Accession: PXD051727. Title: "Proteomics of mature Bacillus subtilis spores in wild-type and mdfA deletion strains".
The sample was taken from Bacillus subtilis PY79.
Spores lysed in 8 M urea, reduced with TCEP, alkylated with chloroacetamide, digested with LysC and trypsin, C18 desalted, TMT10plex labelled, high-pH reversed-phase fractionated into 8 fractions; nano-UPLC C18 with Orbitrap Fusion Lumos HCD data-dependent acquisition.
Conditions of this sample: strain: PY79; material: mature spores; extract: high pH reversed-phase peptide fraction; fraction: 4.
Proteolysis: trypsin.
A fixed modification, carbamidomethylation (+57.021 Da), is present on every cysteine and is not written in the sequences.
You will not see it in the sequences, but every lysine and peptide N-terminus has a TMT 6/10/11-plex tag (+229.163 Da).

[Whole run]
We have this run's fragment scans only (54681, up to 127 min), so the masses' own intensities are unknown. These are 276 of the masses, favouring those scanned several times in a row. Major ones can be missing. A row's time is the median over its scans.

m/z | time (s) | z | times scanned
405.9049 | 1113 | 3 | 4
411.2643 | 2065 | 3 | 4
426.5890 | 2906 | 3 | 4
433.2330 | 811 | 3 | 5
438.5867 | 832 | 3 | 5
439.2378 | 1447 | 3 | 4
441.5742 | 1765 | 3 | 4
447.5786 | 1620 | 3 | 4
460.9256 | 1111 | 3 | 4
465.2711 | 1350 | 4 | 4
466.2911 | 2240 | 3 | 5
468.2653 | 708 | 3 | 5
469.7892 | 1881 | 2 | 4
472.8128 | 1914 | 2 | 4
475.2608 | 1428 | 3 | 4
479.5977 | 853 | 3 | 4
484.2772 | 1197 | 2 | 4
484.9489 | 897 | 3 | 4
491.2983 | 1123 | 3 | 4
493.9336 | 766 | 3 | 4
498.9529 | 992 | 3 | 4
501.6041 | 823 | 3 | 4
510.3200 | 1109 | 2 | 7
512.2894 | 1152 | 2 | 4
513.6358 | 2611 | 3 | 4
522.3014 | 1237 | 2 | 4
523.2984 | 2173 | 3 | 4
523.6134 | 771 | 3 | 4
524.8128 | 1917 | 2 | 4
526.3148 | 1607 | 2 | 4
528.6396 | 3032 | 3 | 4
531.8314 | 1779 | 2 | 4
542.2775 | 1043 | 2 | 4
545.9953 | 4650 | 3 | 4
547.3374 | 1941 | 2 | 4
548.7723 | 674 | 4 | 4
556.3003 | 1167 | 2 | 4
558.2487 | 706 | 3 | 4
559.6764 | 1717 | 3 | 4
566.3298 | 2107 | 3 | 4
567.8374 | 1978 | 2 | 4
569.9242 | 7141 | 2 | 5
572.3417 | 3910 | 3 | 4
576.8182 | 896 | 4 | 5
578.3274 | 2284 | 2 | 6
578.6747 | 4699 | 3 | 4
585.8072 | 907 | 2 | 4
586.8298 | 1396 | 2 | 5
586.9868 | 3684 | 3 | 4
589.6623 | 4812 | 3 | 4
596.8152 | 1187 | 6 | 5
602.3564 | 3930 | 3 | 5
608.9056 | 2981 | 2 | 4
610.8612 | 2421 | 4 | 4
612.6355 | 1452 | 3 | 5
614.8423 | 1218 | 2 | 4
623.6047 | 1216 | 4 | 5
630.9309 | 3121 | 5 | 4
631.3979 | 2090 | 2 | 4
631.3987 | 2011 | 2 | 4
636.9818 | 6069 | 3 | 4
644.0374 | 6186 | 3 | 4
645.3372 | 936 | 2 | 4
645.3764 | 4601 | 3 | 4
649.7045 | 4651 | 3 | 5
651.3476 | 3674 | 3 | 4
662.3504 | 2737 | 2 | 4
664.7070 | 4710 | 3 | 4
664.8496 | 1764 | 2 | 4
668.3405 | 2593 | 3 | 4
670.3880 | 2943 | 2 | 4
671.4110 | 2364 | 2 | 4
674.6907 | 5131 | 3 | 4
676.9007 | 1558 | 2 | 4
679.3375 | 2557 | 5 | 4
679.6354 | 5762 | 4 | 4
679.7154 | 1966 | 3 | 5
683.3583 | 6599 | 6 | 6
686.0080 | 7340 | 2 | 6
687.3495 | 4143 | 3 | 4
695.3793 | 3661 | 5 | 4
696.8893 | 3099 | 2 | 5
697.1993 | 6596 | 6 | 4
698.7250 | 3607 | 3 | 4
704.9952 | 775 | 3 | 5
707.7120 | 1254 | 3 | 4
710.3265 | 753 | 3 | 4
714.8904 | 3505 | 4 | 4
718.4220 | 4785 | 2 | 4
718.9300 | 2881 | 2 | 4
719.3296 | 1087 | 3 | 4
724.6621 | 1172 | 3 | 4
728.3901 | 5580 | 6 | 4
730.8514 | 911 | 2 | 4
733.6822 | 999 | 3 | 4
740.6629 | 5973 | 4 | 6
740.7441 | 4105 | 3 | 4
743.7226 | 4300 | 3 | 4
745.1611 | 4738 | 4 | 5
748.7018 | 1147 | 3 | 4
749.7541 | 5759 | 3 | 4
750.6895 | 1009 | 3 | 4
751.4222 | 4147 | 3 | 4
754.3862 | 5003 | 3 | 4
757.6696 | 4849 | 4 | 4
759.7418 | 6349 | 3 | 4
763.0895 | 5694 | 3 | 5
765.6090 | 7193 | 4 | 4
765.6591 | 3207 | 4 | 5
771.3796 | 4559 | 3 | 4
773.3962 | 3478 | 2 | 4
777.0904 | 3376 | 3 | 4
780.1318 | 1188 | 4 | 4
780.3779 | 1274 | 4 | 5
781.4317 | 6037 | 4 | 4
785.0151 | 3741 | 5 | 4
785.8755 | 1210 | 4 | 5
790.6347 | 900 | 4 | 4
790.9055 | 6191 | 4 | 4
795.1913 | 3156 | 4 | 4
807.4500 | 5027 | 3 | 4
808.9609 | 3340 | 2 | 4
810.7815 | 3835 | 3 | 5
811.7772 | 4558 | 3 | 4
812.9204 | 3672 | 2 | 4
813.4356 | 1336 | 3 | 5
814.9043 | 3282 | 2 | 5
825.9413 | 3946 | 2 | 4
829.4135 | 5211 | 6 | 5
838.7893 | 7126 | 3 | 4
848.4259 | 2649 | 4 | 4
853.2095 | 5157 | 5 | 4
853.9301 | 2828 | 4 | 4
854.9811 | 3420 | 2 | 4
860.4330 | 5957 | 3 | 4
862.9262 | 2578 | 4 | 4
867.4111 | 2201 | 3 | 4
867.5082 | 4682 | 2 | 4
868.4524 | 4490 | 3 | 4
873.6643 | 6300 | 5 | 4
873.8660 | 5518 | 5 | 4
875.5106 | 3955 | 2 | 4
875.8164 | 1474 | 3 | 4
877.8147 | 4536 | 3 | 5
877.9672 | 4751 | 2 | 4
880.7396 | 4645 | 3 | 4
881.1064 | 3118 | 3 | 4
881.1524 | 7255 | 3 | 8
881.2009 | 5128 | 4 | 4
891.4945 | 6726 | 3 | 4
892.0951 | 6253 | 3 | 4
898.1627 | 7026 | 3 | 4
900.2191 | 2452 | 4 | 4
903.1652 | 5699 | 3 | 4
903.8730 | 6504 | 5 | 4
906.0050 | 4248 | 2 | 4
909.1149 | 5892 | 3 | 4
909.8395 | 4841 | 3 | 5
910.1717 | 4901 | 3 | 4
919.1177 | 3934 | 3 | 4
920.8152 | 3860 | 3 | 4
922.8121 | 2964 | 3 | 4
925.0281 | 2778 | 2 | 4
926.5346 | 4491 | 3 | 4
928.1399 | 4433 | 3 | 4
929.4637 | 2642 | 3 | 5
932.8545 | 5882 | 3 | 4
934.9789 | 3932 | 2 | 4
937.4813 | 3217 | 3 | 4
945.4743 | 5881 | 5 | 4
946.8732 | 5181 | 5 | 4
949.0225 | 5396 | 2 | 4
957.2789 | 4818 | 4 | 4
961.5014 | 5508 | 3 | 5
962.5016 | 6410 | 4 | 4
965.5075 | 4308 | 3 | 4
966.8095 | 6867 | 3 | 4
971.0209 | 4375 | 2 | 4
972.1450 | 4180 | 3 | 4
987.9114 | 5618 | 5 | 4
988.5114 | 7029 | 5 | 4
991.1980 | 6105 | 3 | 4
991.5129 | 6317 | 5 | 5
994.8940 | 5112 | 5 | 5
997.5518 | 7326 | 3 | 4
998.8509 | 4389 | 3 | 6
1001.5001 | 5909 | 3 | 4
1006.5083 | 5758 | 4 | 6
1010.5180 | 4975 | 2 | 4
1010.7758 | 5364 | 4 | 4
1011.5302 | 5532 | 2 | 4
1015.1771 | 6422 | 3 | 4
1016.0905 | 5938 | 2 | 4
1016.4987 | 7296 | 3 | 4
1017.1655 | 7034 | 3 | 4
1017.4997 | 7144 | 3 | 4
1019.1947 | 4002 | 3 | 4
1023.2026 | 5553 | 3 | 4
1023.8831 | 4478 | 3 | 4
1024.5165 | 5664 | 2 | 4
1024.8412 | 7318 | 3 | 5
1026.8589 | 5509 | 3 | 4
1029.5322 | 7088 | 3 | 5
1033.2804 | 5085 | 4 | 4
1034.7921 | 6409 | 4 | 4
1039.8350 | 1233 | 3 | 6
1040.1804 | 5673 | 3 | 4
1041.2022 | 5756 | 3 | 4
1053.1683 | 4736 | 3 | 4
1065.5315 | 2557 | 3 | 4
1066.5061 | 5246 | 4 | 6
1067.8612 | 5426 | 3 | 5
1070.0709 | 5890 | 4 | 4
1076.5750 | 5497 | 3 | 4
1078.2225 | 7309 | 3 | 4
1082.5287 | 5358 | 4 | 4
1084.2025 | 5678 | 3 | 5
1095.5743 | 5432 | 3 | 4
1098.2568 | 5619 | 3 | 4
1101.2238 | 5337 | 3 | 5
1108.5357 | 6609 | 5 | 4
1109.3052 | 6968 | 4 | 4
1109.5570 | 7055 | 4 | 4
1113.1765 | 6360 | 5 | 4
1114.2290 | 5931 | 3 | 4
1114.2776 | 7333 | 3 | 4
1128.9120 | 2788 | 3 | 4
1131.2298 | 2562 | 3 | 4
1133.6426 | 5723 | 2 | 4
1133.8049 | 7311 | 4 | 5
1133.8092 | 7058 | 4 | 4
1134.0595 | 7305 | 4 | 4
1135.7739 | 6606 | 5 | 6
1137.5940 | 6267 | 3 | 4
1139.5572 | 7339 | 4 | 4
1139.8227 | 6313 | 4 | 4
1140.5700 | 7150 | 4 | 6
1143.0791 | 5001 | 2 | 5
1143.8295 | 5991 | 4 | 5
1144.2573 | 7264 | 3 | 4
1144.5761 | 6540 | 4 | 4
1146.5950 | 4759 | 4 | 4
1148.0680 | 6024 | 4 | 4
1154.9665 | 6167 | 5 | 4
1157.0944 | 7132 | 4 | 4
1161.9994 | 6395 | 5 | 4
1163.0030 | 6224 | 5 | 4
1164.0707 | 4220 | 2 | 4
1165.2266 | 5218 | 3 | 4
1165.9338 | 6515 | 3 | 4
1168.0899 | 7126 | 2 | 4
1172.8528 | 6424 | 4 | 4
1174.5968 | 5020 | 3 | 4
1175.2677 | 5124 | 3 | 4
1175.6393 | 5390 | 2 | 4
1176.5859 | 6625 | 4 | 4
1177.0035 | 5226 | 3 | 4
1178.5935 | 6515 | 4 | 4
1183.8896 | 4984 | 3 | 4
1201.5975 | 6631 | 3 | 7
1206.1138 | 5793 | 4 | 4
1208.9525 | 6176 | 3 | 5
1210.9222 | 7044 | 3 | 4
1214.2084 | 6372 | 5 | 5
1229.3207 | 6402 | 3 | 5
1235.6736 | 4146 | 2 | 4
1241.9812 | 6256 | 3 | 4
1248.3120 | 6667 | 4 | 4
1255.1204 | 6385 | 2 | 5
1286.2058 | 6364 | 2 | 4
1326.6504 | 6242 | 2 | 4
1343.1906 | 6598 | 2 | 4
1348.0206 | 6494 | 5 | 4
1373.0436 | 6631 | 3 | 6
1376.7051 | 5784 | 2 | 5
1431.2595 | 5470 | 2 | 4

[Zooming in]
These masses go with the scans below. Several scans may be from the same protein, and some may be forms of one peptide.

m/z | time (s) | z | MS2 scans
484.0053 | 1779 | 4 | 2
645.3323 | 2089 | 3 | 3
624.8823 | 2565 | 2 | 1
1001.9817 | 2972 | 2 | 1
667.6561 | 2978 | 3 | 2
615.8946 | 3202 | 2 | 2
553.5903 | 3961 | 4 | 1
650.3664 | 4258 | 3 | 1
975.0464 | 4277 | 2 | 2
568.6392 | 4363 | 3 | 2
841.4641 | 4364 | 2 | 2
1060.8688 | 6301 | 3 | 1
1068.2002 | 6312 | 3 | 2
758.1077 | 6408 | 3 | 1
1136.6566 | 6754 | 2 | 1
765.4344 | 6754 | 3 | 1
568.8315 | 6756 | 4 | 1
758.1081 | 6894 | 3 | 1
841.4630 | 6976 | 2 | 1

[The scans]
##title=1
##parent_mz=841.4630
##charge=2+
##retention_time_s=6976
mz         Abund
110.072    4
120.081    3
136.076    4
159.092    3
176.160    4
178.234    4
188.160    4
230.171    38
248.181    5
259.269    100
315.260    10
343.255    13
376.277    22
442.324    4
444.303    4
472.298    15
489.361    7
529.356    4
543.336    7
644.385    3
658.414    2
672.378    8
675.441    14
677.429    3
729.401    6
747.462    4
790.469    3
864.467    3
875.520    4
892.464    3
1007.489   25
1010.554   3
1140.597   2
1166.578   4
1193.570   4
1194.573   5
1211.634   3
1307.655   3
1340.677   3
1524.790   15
Annotated peaks: 376.277 = y1; 489.361 = y2; 675.441 = y3; 790.469 = y4; 1010.554 = y6; 343.255 = b1; 472.298 = b2; 543.336 = b3; 672.378 = b4; 729.401 = b5; 892.464 = b6; 1007.489 = b7; 1193.570 = b8; 658.414 = y3-NH3; 315.260 = a1; 444.303 = a2; 644.385 = a4; 864.467 = a6; 136.076 = imm(Y); 159.092 = imm(W); 230.171 = tag ion; 1194.573 = b8 isotope
Ranked matches:
1. LEAEGYDWIK - 0.99

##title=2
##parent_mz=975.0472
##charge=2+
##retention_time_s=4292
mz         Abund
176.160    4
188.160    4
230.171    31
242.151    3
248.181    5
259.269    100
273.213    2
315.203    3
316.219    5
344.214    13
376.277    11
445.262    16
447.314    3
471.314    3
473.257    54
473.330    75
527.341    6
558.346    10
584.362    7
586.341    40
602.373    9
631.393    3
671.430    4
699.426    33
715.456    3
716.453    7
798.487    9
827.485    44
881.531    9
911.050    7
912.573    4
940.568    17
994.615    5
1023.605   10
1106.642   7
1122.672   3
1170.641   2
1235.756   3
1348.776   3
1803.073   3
Annotated peaks: 376.277 = y1; 473.330 = y2; 602.373 = y3; 715.456 = y4; 344.214 = b1; 473.257 = b2; 586.341 = b3; 699.426 = b4; 827.485 = b5; 940.568 = b6; 584.362 = y3-H2O; 1023.605 = b7-CH4SO; 1170.641 = b8-CH4SO; 316.219 = a1; 445.262 = a2; 558.346 = a3; 671.430 = a4; 912.573 = a6; 242.151 = internal LQ; 230.171 = tag ion
Ranked matches:
1. NEILQLM[Oxidation]M[Oxidation]IEPK - 0.99

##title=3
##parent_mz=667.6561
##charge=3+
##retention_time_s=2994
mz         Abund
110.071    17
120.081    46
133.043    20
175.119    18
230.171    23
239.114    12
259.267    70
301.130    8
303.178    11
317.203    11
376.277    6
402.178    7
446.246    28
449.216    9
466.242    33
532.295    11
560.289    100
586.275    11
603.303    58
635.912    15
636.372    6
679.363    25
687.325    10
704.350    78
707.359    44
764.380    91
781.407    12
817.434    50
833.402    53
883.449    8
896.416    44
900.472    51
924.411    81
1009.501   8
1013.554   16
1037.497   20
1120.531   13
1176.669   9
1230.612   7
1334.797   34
Annotated peaks: 175.119 = y1; 303.178 = y2; 466.242 = y3; 603.303 = y4; 704.350 = y5; 817.434 = y6; 317.203 = b1; 446.246 = b2; 560.289 = b3; 707.359 = b4; 764.380 = b5; 924.411 = b6; 1037.497 = b7; 449.216 = y3-NH3; 586.275 = y4-NH3; 687.325 = y5-NH3; 900.472 = y7-CH4SO; 1013.554 = y8-CH4SO; 1230.612 = y10-CH4SO; 1120.531 = b8-CH4SO; 532.295 = a3; 679.363 = a4; 896.416 = a6; 1009.501 = a7; 239.114 = internal TH; 301.130 = internal HY; 402.178 = internal THY; 110.071 = imm(H); 120.081 = imm(F); 133.043 = imm(C(cam)); 230.171 = tag ion
Ranked matches:
1. SENFGCLM[Oxidation]ITHYQR - 0.99

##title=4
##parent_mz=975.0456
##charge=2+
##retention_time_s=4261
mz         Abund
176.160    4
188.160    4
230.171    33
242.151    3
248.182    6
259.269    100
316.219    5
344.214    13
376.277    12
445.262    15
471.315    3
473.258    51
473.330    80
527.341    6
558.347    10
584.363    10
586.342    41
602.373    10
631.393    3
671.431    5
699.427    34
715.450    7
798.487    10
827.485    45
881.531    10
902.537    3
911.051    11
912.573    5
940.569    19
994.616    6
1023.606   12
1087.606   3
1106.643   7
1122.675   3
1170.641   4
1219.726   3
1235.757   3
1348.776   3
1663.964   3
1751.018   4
The same precursor as scan 2. The peaks in common include scan 2's b2, b3, b4, b5, b6, y1, y2 and y3.
Annotated peaks: 376.277 = y1; 473.330 = y2; 602.373 = y3; 344.214 = b1; 473.258 = b2; 586.342 = b3; 699.427 = b4; 827.485 = b5; 940.569 = b6; 1087.606 = b7; 584.363 = y3-H2O; 1023.606 = b7-CH4SO; 1170.641 = b8-CH4SO; 316.219 = a1; 445.262 = a2; 558.347 = a3; 671.431 = a4; 912.573 = a6; 242.151 = internal LQ; 230.171 = tag ion
Ranked matches:
1. NEILQLM[Oxidation]M[Oxidation]IEPK - 0.99

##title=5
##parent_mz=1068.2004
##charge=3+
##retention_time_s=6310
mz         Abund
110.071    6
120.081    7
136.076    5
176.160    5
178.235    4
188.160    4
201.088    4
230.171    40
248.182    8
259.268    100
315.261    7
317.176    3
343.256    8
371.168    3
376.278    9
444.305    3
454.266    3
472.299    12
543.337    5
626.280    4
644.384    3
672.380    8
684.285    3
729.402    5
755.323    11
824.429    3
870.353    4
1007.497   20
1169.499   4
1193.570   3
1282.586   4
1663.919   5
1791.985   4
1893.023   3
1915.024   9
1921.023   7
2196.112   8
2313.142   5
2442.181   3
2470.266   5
Compared with scan 1, the neutral mass is about 1520.67 Da heavier. The peaks in common include that scan's b1, b2, b3, b4, b5, b7 and b8. Moved by the same mass: scan 1's y3 to 2196.112 (y17 here).
Annotated peaks: 626.280 = y6; 755.323 = y7; 870.353 = y8; 1169.499 = y11; 1282.586 = y12; 2196.112 = y17; 343.256 = b1; 472.299 = b2; 543.337 = b3; 672.380 = b4; 729.402 = b5; 1007.497 = b7; 1193.570 = b8; 1663.919 = b10; 1791.985 = b11; 1921.023 = b12; 315.261 = a1; 444.305 = a2; 644.384 = a4; 1893.023 = a12; 136.076 = imm(Y); 230.171 = tag ion
Ranked matches:
1. LEAEGYDWIKQELGIEDETVGQEA and a sodium ion in place of a proton (+21.982 Da), position not fixed by the fragments - 0.90

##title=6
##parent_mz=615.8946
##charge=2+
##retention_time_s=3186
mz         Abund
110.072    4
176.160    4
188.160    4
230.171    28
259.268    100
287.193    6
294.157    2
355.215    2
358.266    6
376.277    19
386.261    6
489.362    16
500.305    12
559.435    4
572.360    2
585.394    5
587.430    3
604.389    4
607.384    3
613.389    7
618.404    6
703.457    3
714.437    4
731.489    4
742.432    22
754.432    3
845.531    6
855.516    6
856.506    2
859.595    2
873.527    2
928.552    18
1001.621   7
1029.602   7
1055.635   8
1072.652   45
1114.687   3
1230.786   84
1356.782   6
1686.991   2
Annotated peaks: 376.277 = y1; 489.362 = y2; 618.404 = y3; 731.489 = y4; 845.531 = y5; 287.193 = b1; 386.261 = b2; 500.305 = b3; 613.389 = b4; 742.432 = b5; 855.516 = b6; 358.266 = a2; 585.394 = a4; 714.437 = a5; 607.384 = precursor-NH3^2; 1230.786 = precursor; 230.171 = tag ion
Ranked matches:
1. GVNLEIK - 0.99

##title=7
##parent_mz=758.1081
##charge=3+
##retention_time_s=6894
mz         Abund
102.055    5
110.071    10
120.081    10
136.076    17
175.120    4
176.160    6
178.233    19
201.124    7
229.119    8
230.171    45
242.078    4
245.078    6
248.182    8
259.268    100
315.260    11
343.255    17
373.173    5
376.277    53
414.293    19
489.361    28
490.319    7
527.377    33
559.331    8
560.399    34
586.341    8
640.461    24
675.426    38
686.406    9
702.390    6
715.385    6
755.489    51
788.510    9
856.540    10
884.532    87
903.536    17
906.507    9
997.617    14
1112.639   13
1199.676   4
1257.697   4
Annotated peaks: 376.277 = y1; 489.361 = y2; 560.399 = y3; 675.426 = y4; 788.510 = y5; 903.536 = y6; 343.255 = b1; 414.293 = b2; 527.377 = b3; 640.461 = b4; 755.489 = b5; 884.532 = b6; 997.617 = b7; 1112.639 = b8; 1199.676 = b9; 1257.697 = y10-H2O; 315.260 = a1; 856.540 = a6; 201.124 = internal LD-CO; 229.119 = internal LD; 245.078 = internal DE; 373.173 = internal IDSG; 102.055 = imm(E); 230.171 = tag ion
Ranked matches:
1. IAILDEIDSGLDIDALK - 0.99

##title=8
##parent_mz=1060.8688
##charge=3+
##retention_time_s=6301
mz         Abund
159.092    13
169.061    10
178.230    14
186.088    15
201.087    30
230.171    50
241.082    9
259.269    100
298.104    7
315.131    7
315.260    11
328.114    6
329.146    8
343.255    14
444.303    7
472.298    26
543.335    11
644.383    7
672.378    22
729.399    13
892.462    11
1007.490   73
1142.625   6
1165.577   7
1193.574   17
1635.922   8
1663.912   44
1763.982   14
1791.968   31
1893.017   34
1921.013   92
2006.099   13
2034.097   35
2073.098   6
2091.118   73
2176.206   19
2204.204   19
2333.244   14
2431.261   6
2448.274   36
Against scan 5, this peptide measures about 21.99 Da lighter. The peaks in common include that scan's b3, b4, b5, b7, b8, b10, b11 and b12.
Annotated peaks: 343.255 = b1; 472.298 = b2; 543.335 = b3; 672.378 = b4; 729.399 = b5; 892.462 = b6; 1007.490 = b7; 1193.574 = b8; 1663.912 = b10; 1791.968 = b11; 1921.013 = b12; 2034.097 = b13; 2091.118 = b14; 2204.204 = b15; 2333.244 = b16; 2448.274 = b17; 201.087 = y2-H2O; 329.146 = y3-H2O; 2073.098 = b14-H2O; 2431.261 = b17-NH3; 315.260 = a1; 444.303 = a2; 644.383 = a4; 1165.577 = a8; 1635.922 = a10; 1763.982 = a11; 1893.017 = a12; 2006.099 = a13; 2176.206 = a15; 186.088 = internal GQ; 315.131 = internal GQE; 159.092 = imm(W); 230.171 = tag ion
Ranked matches:
1. LEAEGYDWIKQELGIEDETVGQEA - 0.99

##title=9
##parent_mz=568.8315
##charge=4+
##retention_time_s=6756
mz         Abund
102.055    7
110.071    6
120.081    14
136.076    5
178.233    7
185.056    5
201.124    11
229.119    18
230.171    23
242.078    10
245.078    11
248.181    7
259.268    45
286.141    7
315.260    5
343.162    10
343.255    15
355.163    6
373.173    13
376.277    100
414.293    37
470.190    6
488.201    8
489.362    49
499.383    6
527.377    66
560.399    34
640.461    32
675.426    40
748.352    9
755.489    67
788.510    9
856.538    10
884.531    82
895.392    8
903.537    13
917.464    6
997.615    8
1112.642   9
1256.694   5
Same neutral mass as scan 7, in a different charge state, but 2 min earlier. The peaks in common include scan 7's b7, b8, y1, y2, y3, y4, y5 and y6.
Annotated peaks: 376.277 = y1; 489.362 = y2; 560.399 = y3; 675.426 = y4; 788.510 = y5; 903.537 = y6; 343.255 = b1; 414.293 = b2; 527.377 = b3; 640.461 = b4; 755.489 = b5; 884.531 = b6; 997.615 = b7; 1112.642 = b8; 1256.694 = b10; 315.260 = a1; 499.383 = a3; 856.538 = a6; 201.124 = internal LD-CO; 229.119 = internal LD; 245.078 = internal DE; 286.141 = internal GLD; 373.173 = internal IDSG; 102.055 = imm(E); 230.171 = tag ion
Ranked matches:
1. IAILDEIDSGLDIDALK - 0.99

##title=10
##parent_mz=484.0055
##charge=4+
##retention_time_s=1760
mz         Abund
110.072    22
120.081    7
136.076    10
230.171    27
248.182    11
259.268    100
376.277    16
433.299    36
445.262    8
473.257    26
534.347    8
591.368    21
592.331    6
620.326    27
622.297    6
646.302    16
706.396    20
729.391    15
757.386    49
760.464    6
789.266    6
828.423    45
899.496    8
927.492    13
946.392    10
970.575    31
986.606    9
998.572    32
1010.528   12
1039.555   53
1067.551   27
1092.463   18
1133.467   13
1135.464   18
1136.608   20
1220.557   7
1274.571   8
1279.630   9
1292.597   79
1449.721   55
Annotated peaks: 376.277 = y1; 433.299 = y2; 534.347 = y3; 591.368 = y4; 473.257 = b3; 620.326 = b4; 757.386 = b5; 828.423 = b6; 927.492 = b7; 1010.528 = b8-CH4SO; 1067.551 = b9-CH4SO; 445.262 = a3; 592.331 = a4; 729.391 = a5; 899.496 = a7; 110.072 = imm(H); 120.081 = imm(F); 230.171 = tag ion
Ranked matches:
1. GGEFHAVM[Oxidation]GPNGTGK - 0.99

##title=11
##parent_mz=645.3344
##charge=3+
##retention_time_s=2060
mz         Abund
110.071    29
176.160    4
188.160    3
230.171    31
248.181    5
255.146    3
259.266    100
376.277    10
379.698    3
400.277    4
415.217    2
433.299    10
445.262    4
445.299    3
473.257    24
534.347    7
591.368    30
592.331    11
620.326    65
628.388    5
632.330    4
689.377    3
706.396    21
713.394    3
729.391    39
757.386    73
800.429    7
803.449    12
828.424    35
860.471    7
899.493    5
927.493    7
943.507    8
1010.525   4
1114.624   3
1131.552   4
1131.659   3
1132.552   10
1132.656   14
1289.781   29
Relative to scan 10, the neutral mass is about 0.99 Da heavier. Recurring here: scan 10's b4, b5, b6, b7, y1, y2, y3 and y4.
Annotated peaks: 376.277 = y1; 433.299 = y2; 534.347 = y3; 591.368 = y4; 706.396 = y5; 803.449 = y6; 860.471 = y7; 473.257 = b3; 620.326 = b4; 757.386 = b5; 828.424 = b6; 927.493 = b7; 1131.552 = b9; 943.507 = y8-CH4SO; 1010.525 = b8-CH4SO; 445.262 = a3; 592.331 = a4; 729.391 = a5; 800.429 = a6; 899.493 = a7; 110.071 = imm(H); 230.171 = tag ion
Ranked matches:
1. GGEFHAVM[Oxidation]GPN[Deamidated]GTGK - 0.99

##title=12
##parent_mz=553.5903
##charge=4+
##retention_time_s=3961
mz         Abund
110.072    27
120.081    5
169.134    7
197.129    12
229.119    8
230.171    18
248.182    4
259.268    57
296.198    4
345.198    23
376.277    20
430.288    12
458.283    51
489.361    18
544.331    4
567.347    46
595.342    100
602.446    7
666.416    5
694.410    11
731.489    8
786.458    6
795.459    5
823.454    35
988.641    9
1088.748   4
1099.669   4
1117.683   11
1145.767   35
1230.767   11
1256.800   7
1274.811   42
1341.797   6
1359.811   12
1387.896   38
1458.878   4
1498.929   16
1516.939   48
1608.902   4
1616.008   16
Annotated peaks: 376.277 = y1; 489.361 = y2; 602.446 = y3; 731.489 = y4; 1088.748 = y5; 1145.767 = y6; 1274.811 = y7; 1387.896 = y8; 1516.939 = y9; 1616.008 = y10; 345.198 = b1; 458.283 = b2; 595.342 = b3; 694.410 = b4; 823.454 = b5; 1608.902 = b10; 1256.800 = y7-H2O; 1498.929 = y9-H2O; 430.288 = a2; 567.347 = a3; 666.416 = a4; 795.459 = a5; 229.119 = internal VE; 544.331 = internal EGK; 110.072 = imm(H); 230.171 = tag ion
Ranked matches:
1. DLHVEIEGKEILK picked at isotope +1 - 0.99

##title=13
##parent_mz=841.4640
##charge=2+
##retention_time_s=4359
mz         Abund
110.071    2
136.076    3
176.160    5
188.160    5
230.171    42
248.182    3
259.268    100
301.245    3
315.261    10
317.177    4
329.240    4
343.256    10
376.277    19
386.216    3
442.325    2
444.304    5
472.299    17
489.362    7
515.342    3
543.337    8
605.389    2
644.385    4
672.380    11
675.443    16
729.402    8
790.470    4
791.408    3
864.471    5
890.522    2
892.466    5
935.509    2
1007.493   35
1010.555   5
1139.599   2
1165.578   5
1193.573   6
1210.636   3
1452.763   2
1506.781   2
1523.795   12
Same precursor as scan 1, but 44 min earlier. The peaks in common include that scan's b6, b7, b8, y1, y2, y3, y4 and y6.
Annotated peaks: 376.277 = y1; 489.362 = y2; 675.443 = y3; 790.470 = y4; 1010.555 = y6; 1139.599 = y7; 1210.636 = y8; 343.256 = b1; 472.299 = b2; 543.337 = b3; 672.380 = b4; 729.402 = b5; 892.466 = b6; 1007.493 = b7; 1193.573 = b8; 315.261 = a1; 444.304 = a2; 515.342 = a3; 644.385 = a4; 864.471 = a6; 1165.578 = a8; 136.076 = imm(Y); 230.171 = tag ion
Ranked matches:
1. LEAEGYDWIK - 0.99

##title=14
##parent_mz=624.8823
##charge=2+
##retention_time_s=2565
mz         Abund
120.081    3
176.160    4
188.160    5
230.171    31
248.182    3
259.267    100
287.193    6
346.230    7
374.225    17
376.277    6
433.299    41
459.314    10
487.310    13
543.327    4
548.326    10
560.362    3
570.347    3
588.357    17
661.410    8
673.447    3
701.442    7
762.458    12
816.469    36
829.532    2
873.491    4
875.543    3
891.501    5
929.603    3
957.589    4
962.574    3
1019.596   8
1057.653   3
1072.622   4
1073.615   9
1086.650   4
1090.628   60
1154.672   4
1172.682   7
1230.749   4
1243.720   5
Annotated peaks: 376.277 = y1; 433.299 = y2; 548.326 = y3; 661.410 = y4; 762.458 = y5; 875.543 = y6; 962.574 = y7; 287.193 = b1; 374.225 = b2; 487.310 = b3; 588.357 = b4; 701.442 = b5; 816.469 = b6; 873.491 = b7; 570.347 = b4-H2O; 346.230 = a2; 459.314 = a3; 560.362 = a4; 673.447 = a5; 230.171 = tag ion
Ranked matches:
1. GSITLDGK - 0.99

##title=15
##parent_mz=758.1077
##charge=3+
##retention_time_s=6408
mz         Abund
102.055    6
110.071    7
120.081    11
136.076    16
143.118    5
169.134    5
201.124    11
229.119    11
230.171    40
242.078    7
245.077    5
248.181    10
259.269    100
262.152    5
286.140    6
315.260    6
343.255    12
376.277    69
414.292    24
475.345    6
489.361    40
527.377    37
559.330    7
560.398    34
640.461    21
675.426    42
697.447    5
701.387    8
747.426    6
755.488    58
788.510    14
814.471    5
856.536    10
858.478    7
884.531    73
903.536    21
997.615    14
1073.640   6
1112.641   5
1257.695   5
The same precursor as scan 7, but 8 min earlier. Shared peaks include that scan's b7, b8, y1, y2, y3, y4, y5 and y6.
Annotated peaks: 376.277 = y1; 489.361 = y2; 560.398 = y3; 675.426 = y4; 788.510 = y5; 903.536 = y6; 1073.640 = y8; 343.255 = b1; 414.292 = b2; 527.377 = b3; 640.461 = b4; 755.488 = b5; 884.531 = b6; 997.615 = b7; 1112.641 = b8; 1257.695 = y10-H2O; 315.260 = a1; 856.536 = a6; 201.124 = internal LD-CO; 229.119 = internal LD; 245.077 = internal DE; 286.140 = internal GLD; 102.055 = imm(E); 230.171 = tag ion
Ranked matches:
1. IAILDEIDSGLDIDALK - 0.99

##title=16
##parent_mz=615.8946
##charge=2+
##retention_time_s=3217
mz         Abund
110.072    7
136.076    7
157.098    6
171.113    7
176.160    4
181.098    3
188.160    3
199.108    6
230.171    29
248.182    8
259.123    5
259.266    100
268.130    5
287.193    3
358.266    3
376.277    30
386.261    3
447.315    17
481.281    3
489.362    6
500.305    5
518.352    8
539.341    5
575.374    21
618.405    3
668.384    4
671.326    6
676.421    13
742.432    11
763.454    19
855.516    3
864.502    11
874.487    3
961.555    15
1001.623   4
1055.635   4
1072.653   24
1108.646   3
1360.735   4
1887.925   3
The same precursor as scan 6. Recurring here: that scan's b1, b2, b3, b5, b6, y1, y2 and y3.
Annotated peaks: 376.277 = y1; 489.362 = y2; 618.405 = y3; 287.193 = b1; 386.261 = b2; 500.305 = b3; 742.432 = b5; 855.516 = b6; 358.266 = a2; 230.171 = tag ion
Ranked matches:
1. GVNLEIK - 0.99

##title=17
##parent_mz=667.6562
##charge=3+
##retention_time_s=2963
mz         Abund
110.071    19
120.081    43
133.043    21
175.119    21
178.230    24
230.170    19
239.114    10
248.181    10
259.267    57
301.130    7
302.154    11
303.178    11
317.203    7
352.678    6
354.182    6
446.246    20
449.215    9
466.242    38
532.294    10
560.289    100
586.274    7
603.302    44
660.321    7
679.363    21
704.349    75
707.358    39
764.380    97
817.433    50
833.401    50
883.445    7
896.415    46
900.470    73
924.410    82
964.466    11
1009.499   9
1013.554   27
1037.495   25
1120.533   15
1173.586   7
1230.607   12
Same precursor as scan 3. Shared peaks include that scan's b6, b7, y1, y2, y3, y4, y5 and y6.
Annotated peaks: 175.119 = y1; 303.178 = y2; 466.242 = y3; 603.302 = y4; 302.154 = y4^2; 704.349 = y5; 352.678 = y5^2; 817.433 = y6; 964.466 = y7; 317.203 = b1; 446.246 = b2; 560.289 = b3; 707.358 = b4; 764.380 = b5; 924.410 = b6; 1037.495 = b7; 449.215 = y3-NH3; 586.274 = y4-NH3; 900.470 = y7-CH4SO; 1013.554 = y8-CH4SO; 1173.586 = y9-CH4SO; 1230.607 = y10-CH4SO; 1120.533 = b8-CH4SO; 532.294 = a3; 679.363 = a4; 896.415 = a6; 1009.499 = a7; 239.114 = internal TH; 301.130 = internal HY; 110.071 = imm(H); 120.081 = imm(F); 133.043 = imm(C(cam)); 230.170 = tag ion
Ranked matches:
1. SENFGCLM[Oxidation]ITHYQR - 0.99

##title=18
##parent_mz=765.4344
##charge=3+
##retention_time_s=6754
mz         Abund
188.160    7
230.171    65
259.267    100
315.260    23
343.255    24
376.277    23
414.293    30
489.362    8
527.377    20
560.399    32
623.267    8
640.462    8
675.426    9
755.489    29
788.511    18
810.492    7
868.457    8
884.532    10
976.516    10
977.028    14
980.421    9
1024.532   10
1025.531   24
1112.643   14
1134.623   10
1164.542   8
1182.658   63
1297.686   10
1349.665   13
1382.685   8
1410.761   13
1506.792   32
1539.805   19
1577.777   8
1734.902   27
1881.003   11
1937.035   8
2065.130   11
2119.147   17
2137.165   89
Against scan 7, this peptide measures about 21.98 Da heavier. Recurring here: scan 7's b5, b6, b8, y1, y2, y3, y4 and y5.
Annotated peaks: 376.277 = y1; 489.362 = y2; 560.399 = y3; 675.426 = y4; 788.511 = y5; 1182.658 = y9; 1297.686 = y10; 1410.761 = y11; 1539.805 = y12; 1881.003 = y15; 343.255 = b1; 414.293 = b2; 527.377 = b3; 640.462 = b4; 755.489 = b5; 884.532 = b6; 1112.643 = b8; 1506.792 = b12; 1734.902 = b14; 315.260 = a1; 230.171 = tag ion
Ranked matches:
1. IAILDEIDSGLDIDALK with a sodium ion in place of a proton (+21.982 Da); the site is not settled - 0.90

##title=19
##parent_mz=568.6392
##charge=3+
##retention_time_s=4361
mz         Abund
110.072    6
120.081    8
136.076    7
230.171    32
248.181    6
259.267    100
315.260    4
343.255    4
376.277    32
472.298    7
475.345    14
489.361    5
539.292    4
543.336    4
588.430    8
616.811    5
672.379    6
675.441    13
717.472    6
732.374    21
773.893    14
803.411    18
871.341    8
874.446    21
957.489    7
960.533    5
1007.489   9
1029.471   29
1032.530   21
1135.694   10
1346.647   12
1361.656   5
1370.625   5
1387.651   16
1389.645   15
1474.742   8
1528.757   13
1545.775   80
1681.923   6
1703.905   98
Against scan 13, the neutral mass is about 21.98 Da heavier. Shared peaks include scan 13's b1, b2, b3, b4, y1, y2 and y3. Moved by the same mass: that scan's b7 to 1029.471, y6 to 1032.530.
Annotated peaks: 376.277 = y1; 489.361 = y2; 675.441 = y3; 1032.530 = y6; 616.811 = y8^2; 1361.656 = y9; 343.255 = b1; 472.298 = b2; 543.336 = b3; 672.379 = b4; 1029.471 = b7; 874.446 = b6-H2O; 315.260 = a1; 1703.905 = precursor; 136.076 = imm(Y); 230.171 = tag ion
Ranked matches:
1. LEAEGYDWIK and a sodium ion in place of a proton (+21.982 Da), position not fixed by the fragments - 0.90

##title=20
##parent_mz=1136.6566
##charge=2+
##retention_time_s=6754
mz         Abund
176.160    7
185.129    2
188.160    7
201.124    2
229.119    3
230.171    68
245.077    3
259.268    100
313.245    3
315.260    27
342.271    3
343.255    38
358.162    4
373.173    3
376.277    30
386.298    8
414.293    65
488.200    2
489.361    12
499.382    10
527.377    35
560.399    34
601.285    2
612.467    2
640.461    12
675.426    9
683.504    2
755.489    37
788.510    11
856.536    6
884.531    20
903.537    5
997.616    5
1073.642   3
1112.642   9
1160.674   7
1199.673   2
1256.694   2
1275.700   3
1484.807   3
The same neutral mass as scan 9, in a different charge state and at about the same time. Recurring here: that scan's b8, b10, y1, y2, y3, y4, y5 and y6.
Annotated peaks: 376.277 = y1; 489.361 = y2; 560.399 = y3; 675.426 = y4; 788.510 = y5; 903.537 = y6; 1073.642 = y8; 1160.674 = y9; 1275.700 = y10; 343.255 = b1; 414.293 = b2; 527.377 = b3; 640.461 = b4; 755.489 = b5; 884.531 = b6; 997.616 = b7; 1112.642 = b8; 1199.673 = b9; 1256.694 = b10; 1484.807 = b12; 315.260 = a1; 386.298 = a2; 499.382 = a3; 612.467 = a4; 856.536 = a6; 185.129 = internal AI; 201.124 = internal LD-CO; 229.119 = internal LD; 245.077 = internal DE; 358.162 = internal LDE; 373.173 = internal IDSG; 230.171 = tag ion
Ranked matches:
1. IAILDEIDSGLDIDALK - 0.99

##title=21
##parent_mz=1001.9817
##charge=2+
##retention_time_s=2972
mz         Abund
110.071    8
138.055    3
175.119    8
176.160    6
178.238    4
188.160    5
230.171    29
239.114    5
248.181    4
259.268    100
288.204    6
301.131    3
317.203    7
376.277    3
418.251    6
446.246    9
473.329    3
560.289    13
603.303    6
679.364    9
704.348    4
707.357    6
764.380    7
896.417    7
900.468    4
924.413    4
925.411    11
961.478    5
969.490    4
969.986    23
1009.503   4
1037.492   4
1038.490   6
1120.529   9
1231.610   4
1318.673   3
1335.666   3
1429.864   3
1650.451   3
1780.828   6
Annotated peaks: 175.119 = y1; 603.303 = y4; 704.348 = y5; 317.203 = b1; 446.246 = b2; 560.289 = b3; 707.357 = b4; 764.380 = b5; 924.413 = b6; 1037.492 = b7; 900.468 = y7-CH4SO; 1120.529 = b8-CH4SO; 418.251 = a2; 679.364 = a4; 896.417 = a6; 1009.503 = a7; 110.071 = imm(H); 230.171 = tag ion; 925.411 = b6 isotope; 1038.490 = b7 isotope
Ranked matches:
1. SENFGCLM[Oxidation]ITHYQR picked at isotope +2 - 0.99

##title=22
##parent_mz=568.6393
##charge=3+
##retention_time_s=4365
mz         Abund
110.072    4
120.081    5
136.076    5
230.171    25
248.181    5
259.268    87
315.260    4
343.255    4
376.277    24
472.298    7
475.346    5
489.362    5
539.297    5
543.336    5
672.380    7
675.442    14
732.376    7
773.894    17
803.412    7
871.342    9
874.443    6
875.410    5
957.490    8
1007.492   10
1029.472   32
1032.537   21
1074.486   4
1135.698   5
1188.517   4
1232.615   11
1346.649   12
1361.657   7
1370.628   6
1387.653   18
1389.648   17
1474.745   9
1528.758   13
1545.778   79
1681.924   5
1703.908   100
The same precursor as scan 19 and at about the same time. Recurring here: that scan's b3, b4, b7, y1, y2, y3, y6 and y9.
Annotated peaks: 376.277 = y1; 489.362 = y2; 675.442 = y3; 1032.537 = y6; 1232.615 = y8; 1361.657 = y9; 343.255 = b1; 472.298 = b2; 543.336 = b3; 672.380 = b4; 1029.472 = b7; 315.260 = a1; 1703.908 = precursor; 136.076 = imm(Y); 230.171 = tag ion
Ranked matches:
1. LEAEGYDWIK and a sodium ion in place of a proton (+21.982 Da), position not fixed by the fragments - 0.90

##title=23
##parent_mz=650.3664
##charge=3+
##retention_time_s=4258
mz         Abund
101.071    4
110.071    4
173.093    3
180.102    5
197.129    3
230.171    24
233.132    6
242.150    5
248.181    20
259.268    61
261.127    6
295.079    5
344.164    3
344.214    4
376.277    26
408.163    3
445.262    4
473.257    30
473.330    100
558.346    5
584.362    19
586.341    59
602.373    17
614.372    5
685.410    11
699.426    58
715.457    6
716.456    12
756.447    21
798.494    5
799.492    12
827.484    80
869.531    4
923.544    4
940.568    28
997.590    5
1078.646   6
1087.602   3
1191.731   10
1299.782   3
Same neutral mass as scan 4, in a different charge state and at about the same time. Recurring here: scan 4's b3, b4, b5, b6, b7, y1, y2 and y3.
Annotated peaks: 376.277 = y1; 473.330 = y2; 602.373 = y3; 715.457 = y4; 344.214 = b1; 473.257 = b2; 586.341 = b3; 699.426 = b4; 827.484 = b5; 940.568 = b6; 1087.602 = b7; 584.362 = y3-H2O; 798.494 = y5-CH4SO; 923.544 = b6-NH3; 445.262 = a2; 558.346 = a3; 799.492 = a5; 233.132 = internal LM[Oxidation]-CO; 242.150 = internal LQ; 261.127 = internal LM[Oxidation]; 295.079 = internal M[Oxidation]M[Oxidation]; 408.163 = internal LM[Oxidation]M[Oxidation]; 101.071 = imm(Q); 230.171 = tag ion
Ranked matches:
1. NEILQLM[Oxidation]M[Oxidation]IEPK - 0.99

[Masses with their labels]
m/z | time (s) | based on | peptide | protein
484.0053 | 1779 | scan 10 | GGEFHAVM[Oxidation]GPNGTGK | sufC
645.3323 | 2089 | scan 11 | GGEFHAVM[Oxidation]GPN[Deamidated]GTGK | sufC
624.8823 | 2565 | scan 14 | GSITLDGK | sufC
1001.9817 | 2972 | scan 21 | SENFGCLM[Oxidation]ITHYQR picked at isotope +2 | sufC
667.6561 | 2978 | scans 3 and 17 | SENFGCLM[Oxidation]ITHYQR | sufC
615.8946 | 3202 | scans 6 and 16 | GVNLEIK | sufC
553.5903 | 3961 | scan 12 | DLHVEIEGKEILK picked at isotope +1 | sufC
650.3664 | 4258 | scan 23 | NEILQLM[Oxidation]M[Oxidation]IEPK | sufC
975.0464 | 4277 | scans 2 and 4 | NEILQLM[Oxidation]M[Oxidation]IEPK | sufC
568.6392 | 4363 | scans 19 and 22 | LEAEGYDWIK + a sodium ion in place of a proton (+21.982 Da) (site open) | sufC
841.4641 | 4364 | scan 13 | LEAEGYDWIK | sufC
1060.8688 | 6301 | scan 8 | LEAEGYDWIKQELGIEDETVGQEA | sufC
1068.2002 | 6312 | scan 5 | LEAEGYDWIKQELGIEDETVGQEA with a sodium ion in place of a proton (+21.982 Da) (unlocalised) | sufC
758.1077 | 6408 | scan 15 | IAILDEIDSGLDIDALK | sufC
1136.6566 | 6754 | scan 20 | IAILDEIDSGLDIDALK | sufC
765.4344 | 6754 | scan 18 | IAILDEIDSGLDIDALK with a sodium ion in place of a proton (+21.982 Da); the site is not settled | sufC
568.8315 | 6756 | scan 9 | IAILDEIDSGLDIDALK | sufC
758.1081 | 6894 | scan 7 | IAILDEIDSGLDIDALK | sufC
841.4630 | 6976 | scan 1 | LEAEGYDWIK | sufC

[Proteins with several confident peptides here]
- Scans 1, 2, 3, 4, 5, 6, 7, 8, 9, 10, 11, 12, 13, 14, 15, 16, 17, 18, 19, 20, 21, 22 and 23: 9 peptides of Vegetative protein 296 (sufC, P80866). These scans cover residues 10-44, 62-69, 156-184, 195-208 and 238-261 of its 261 residues.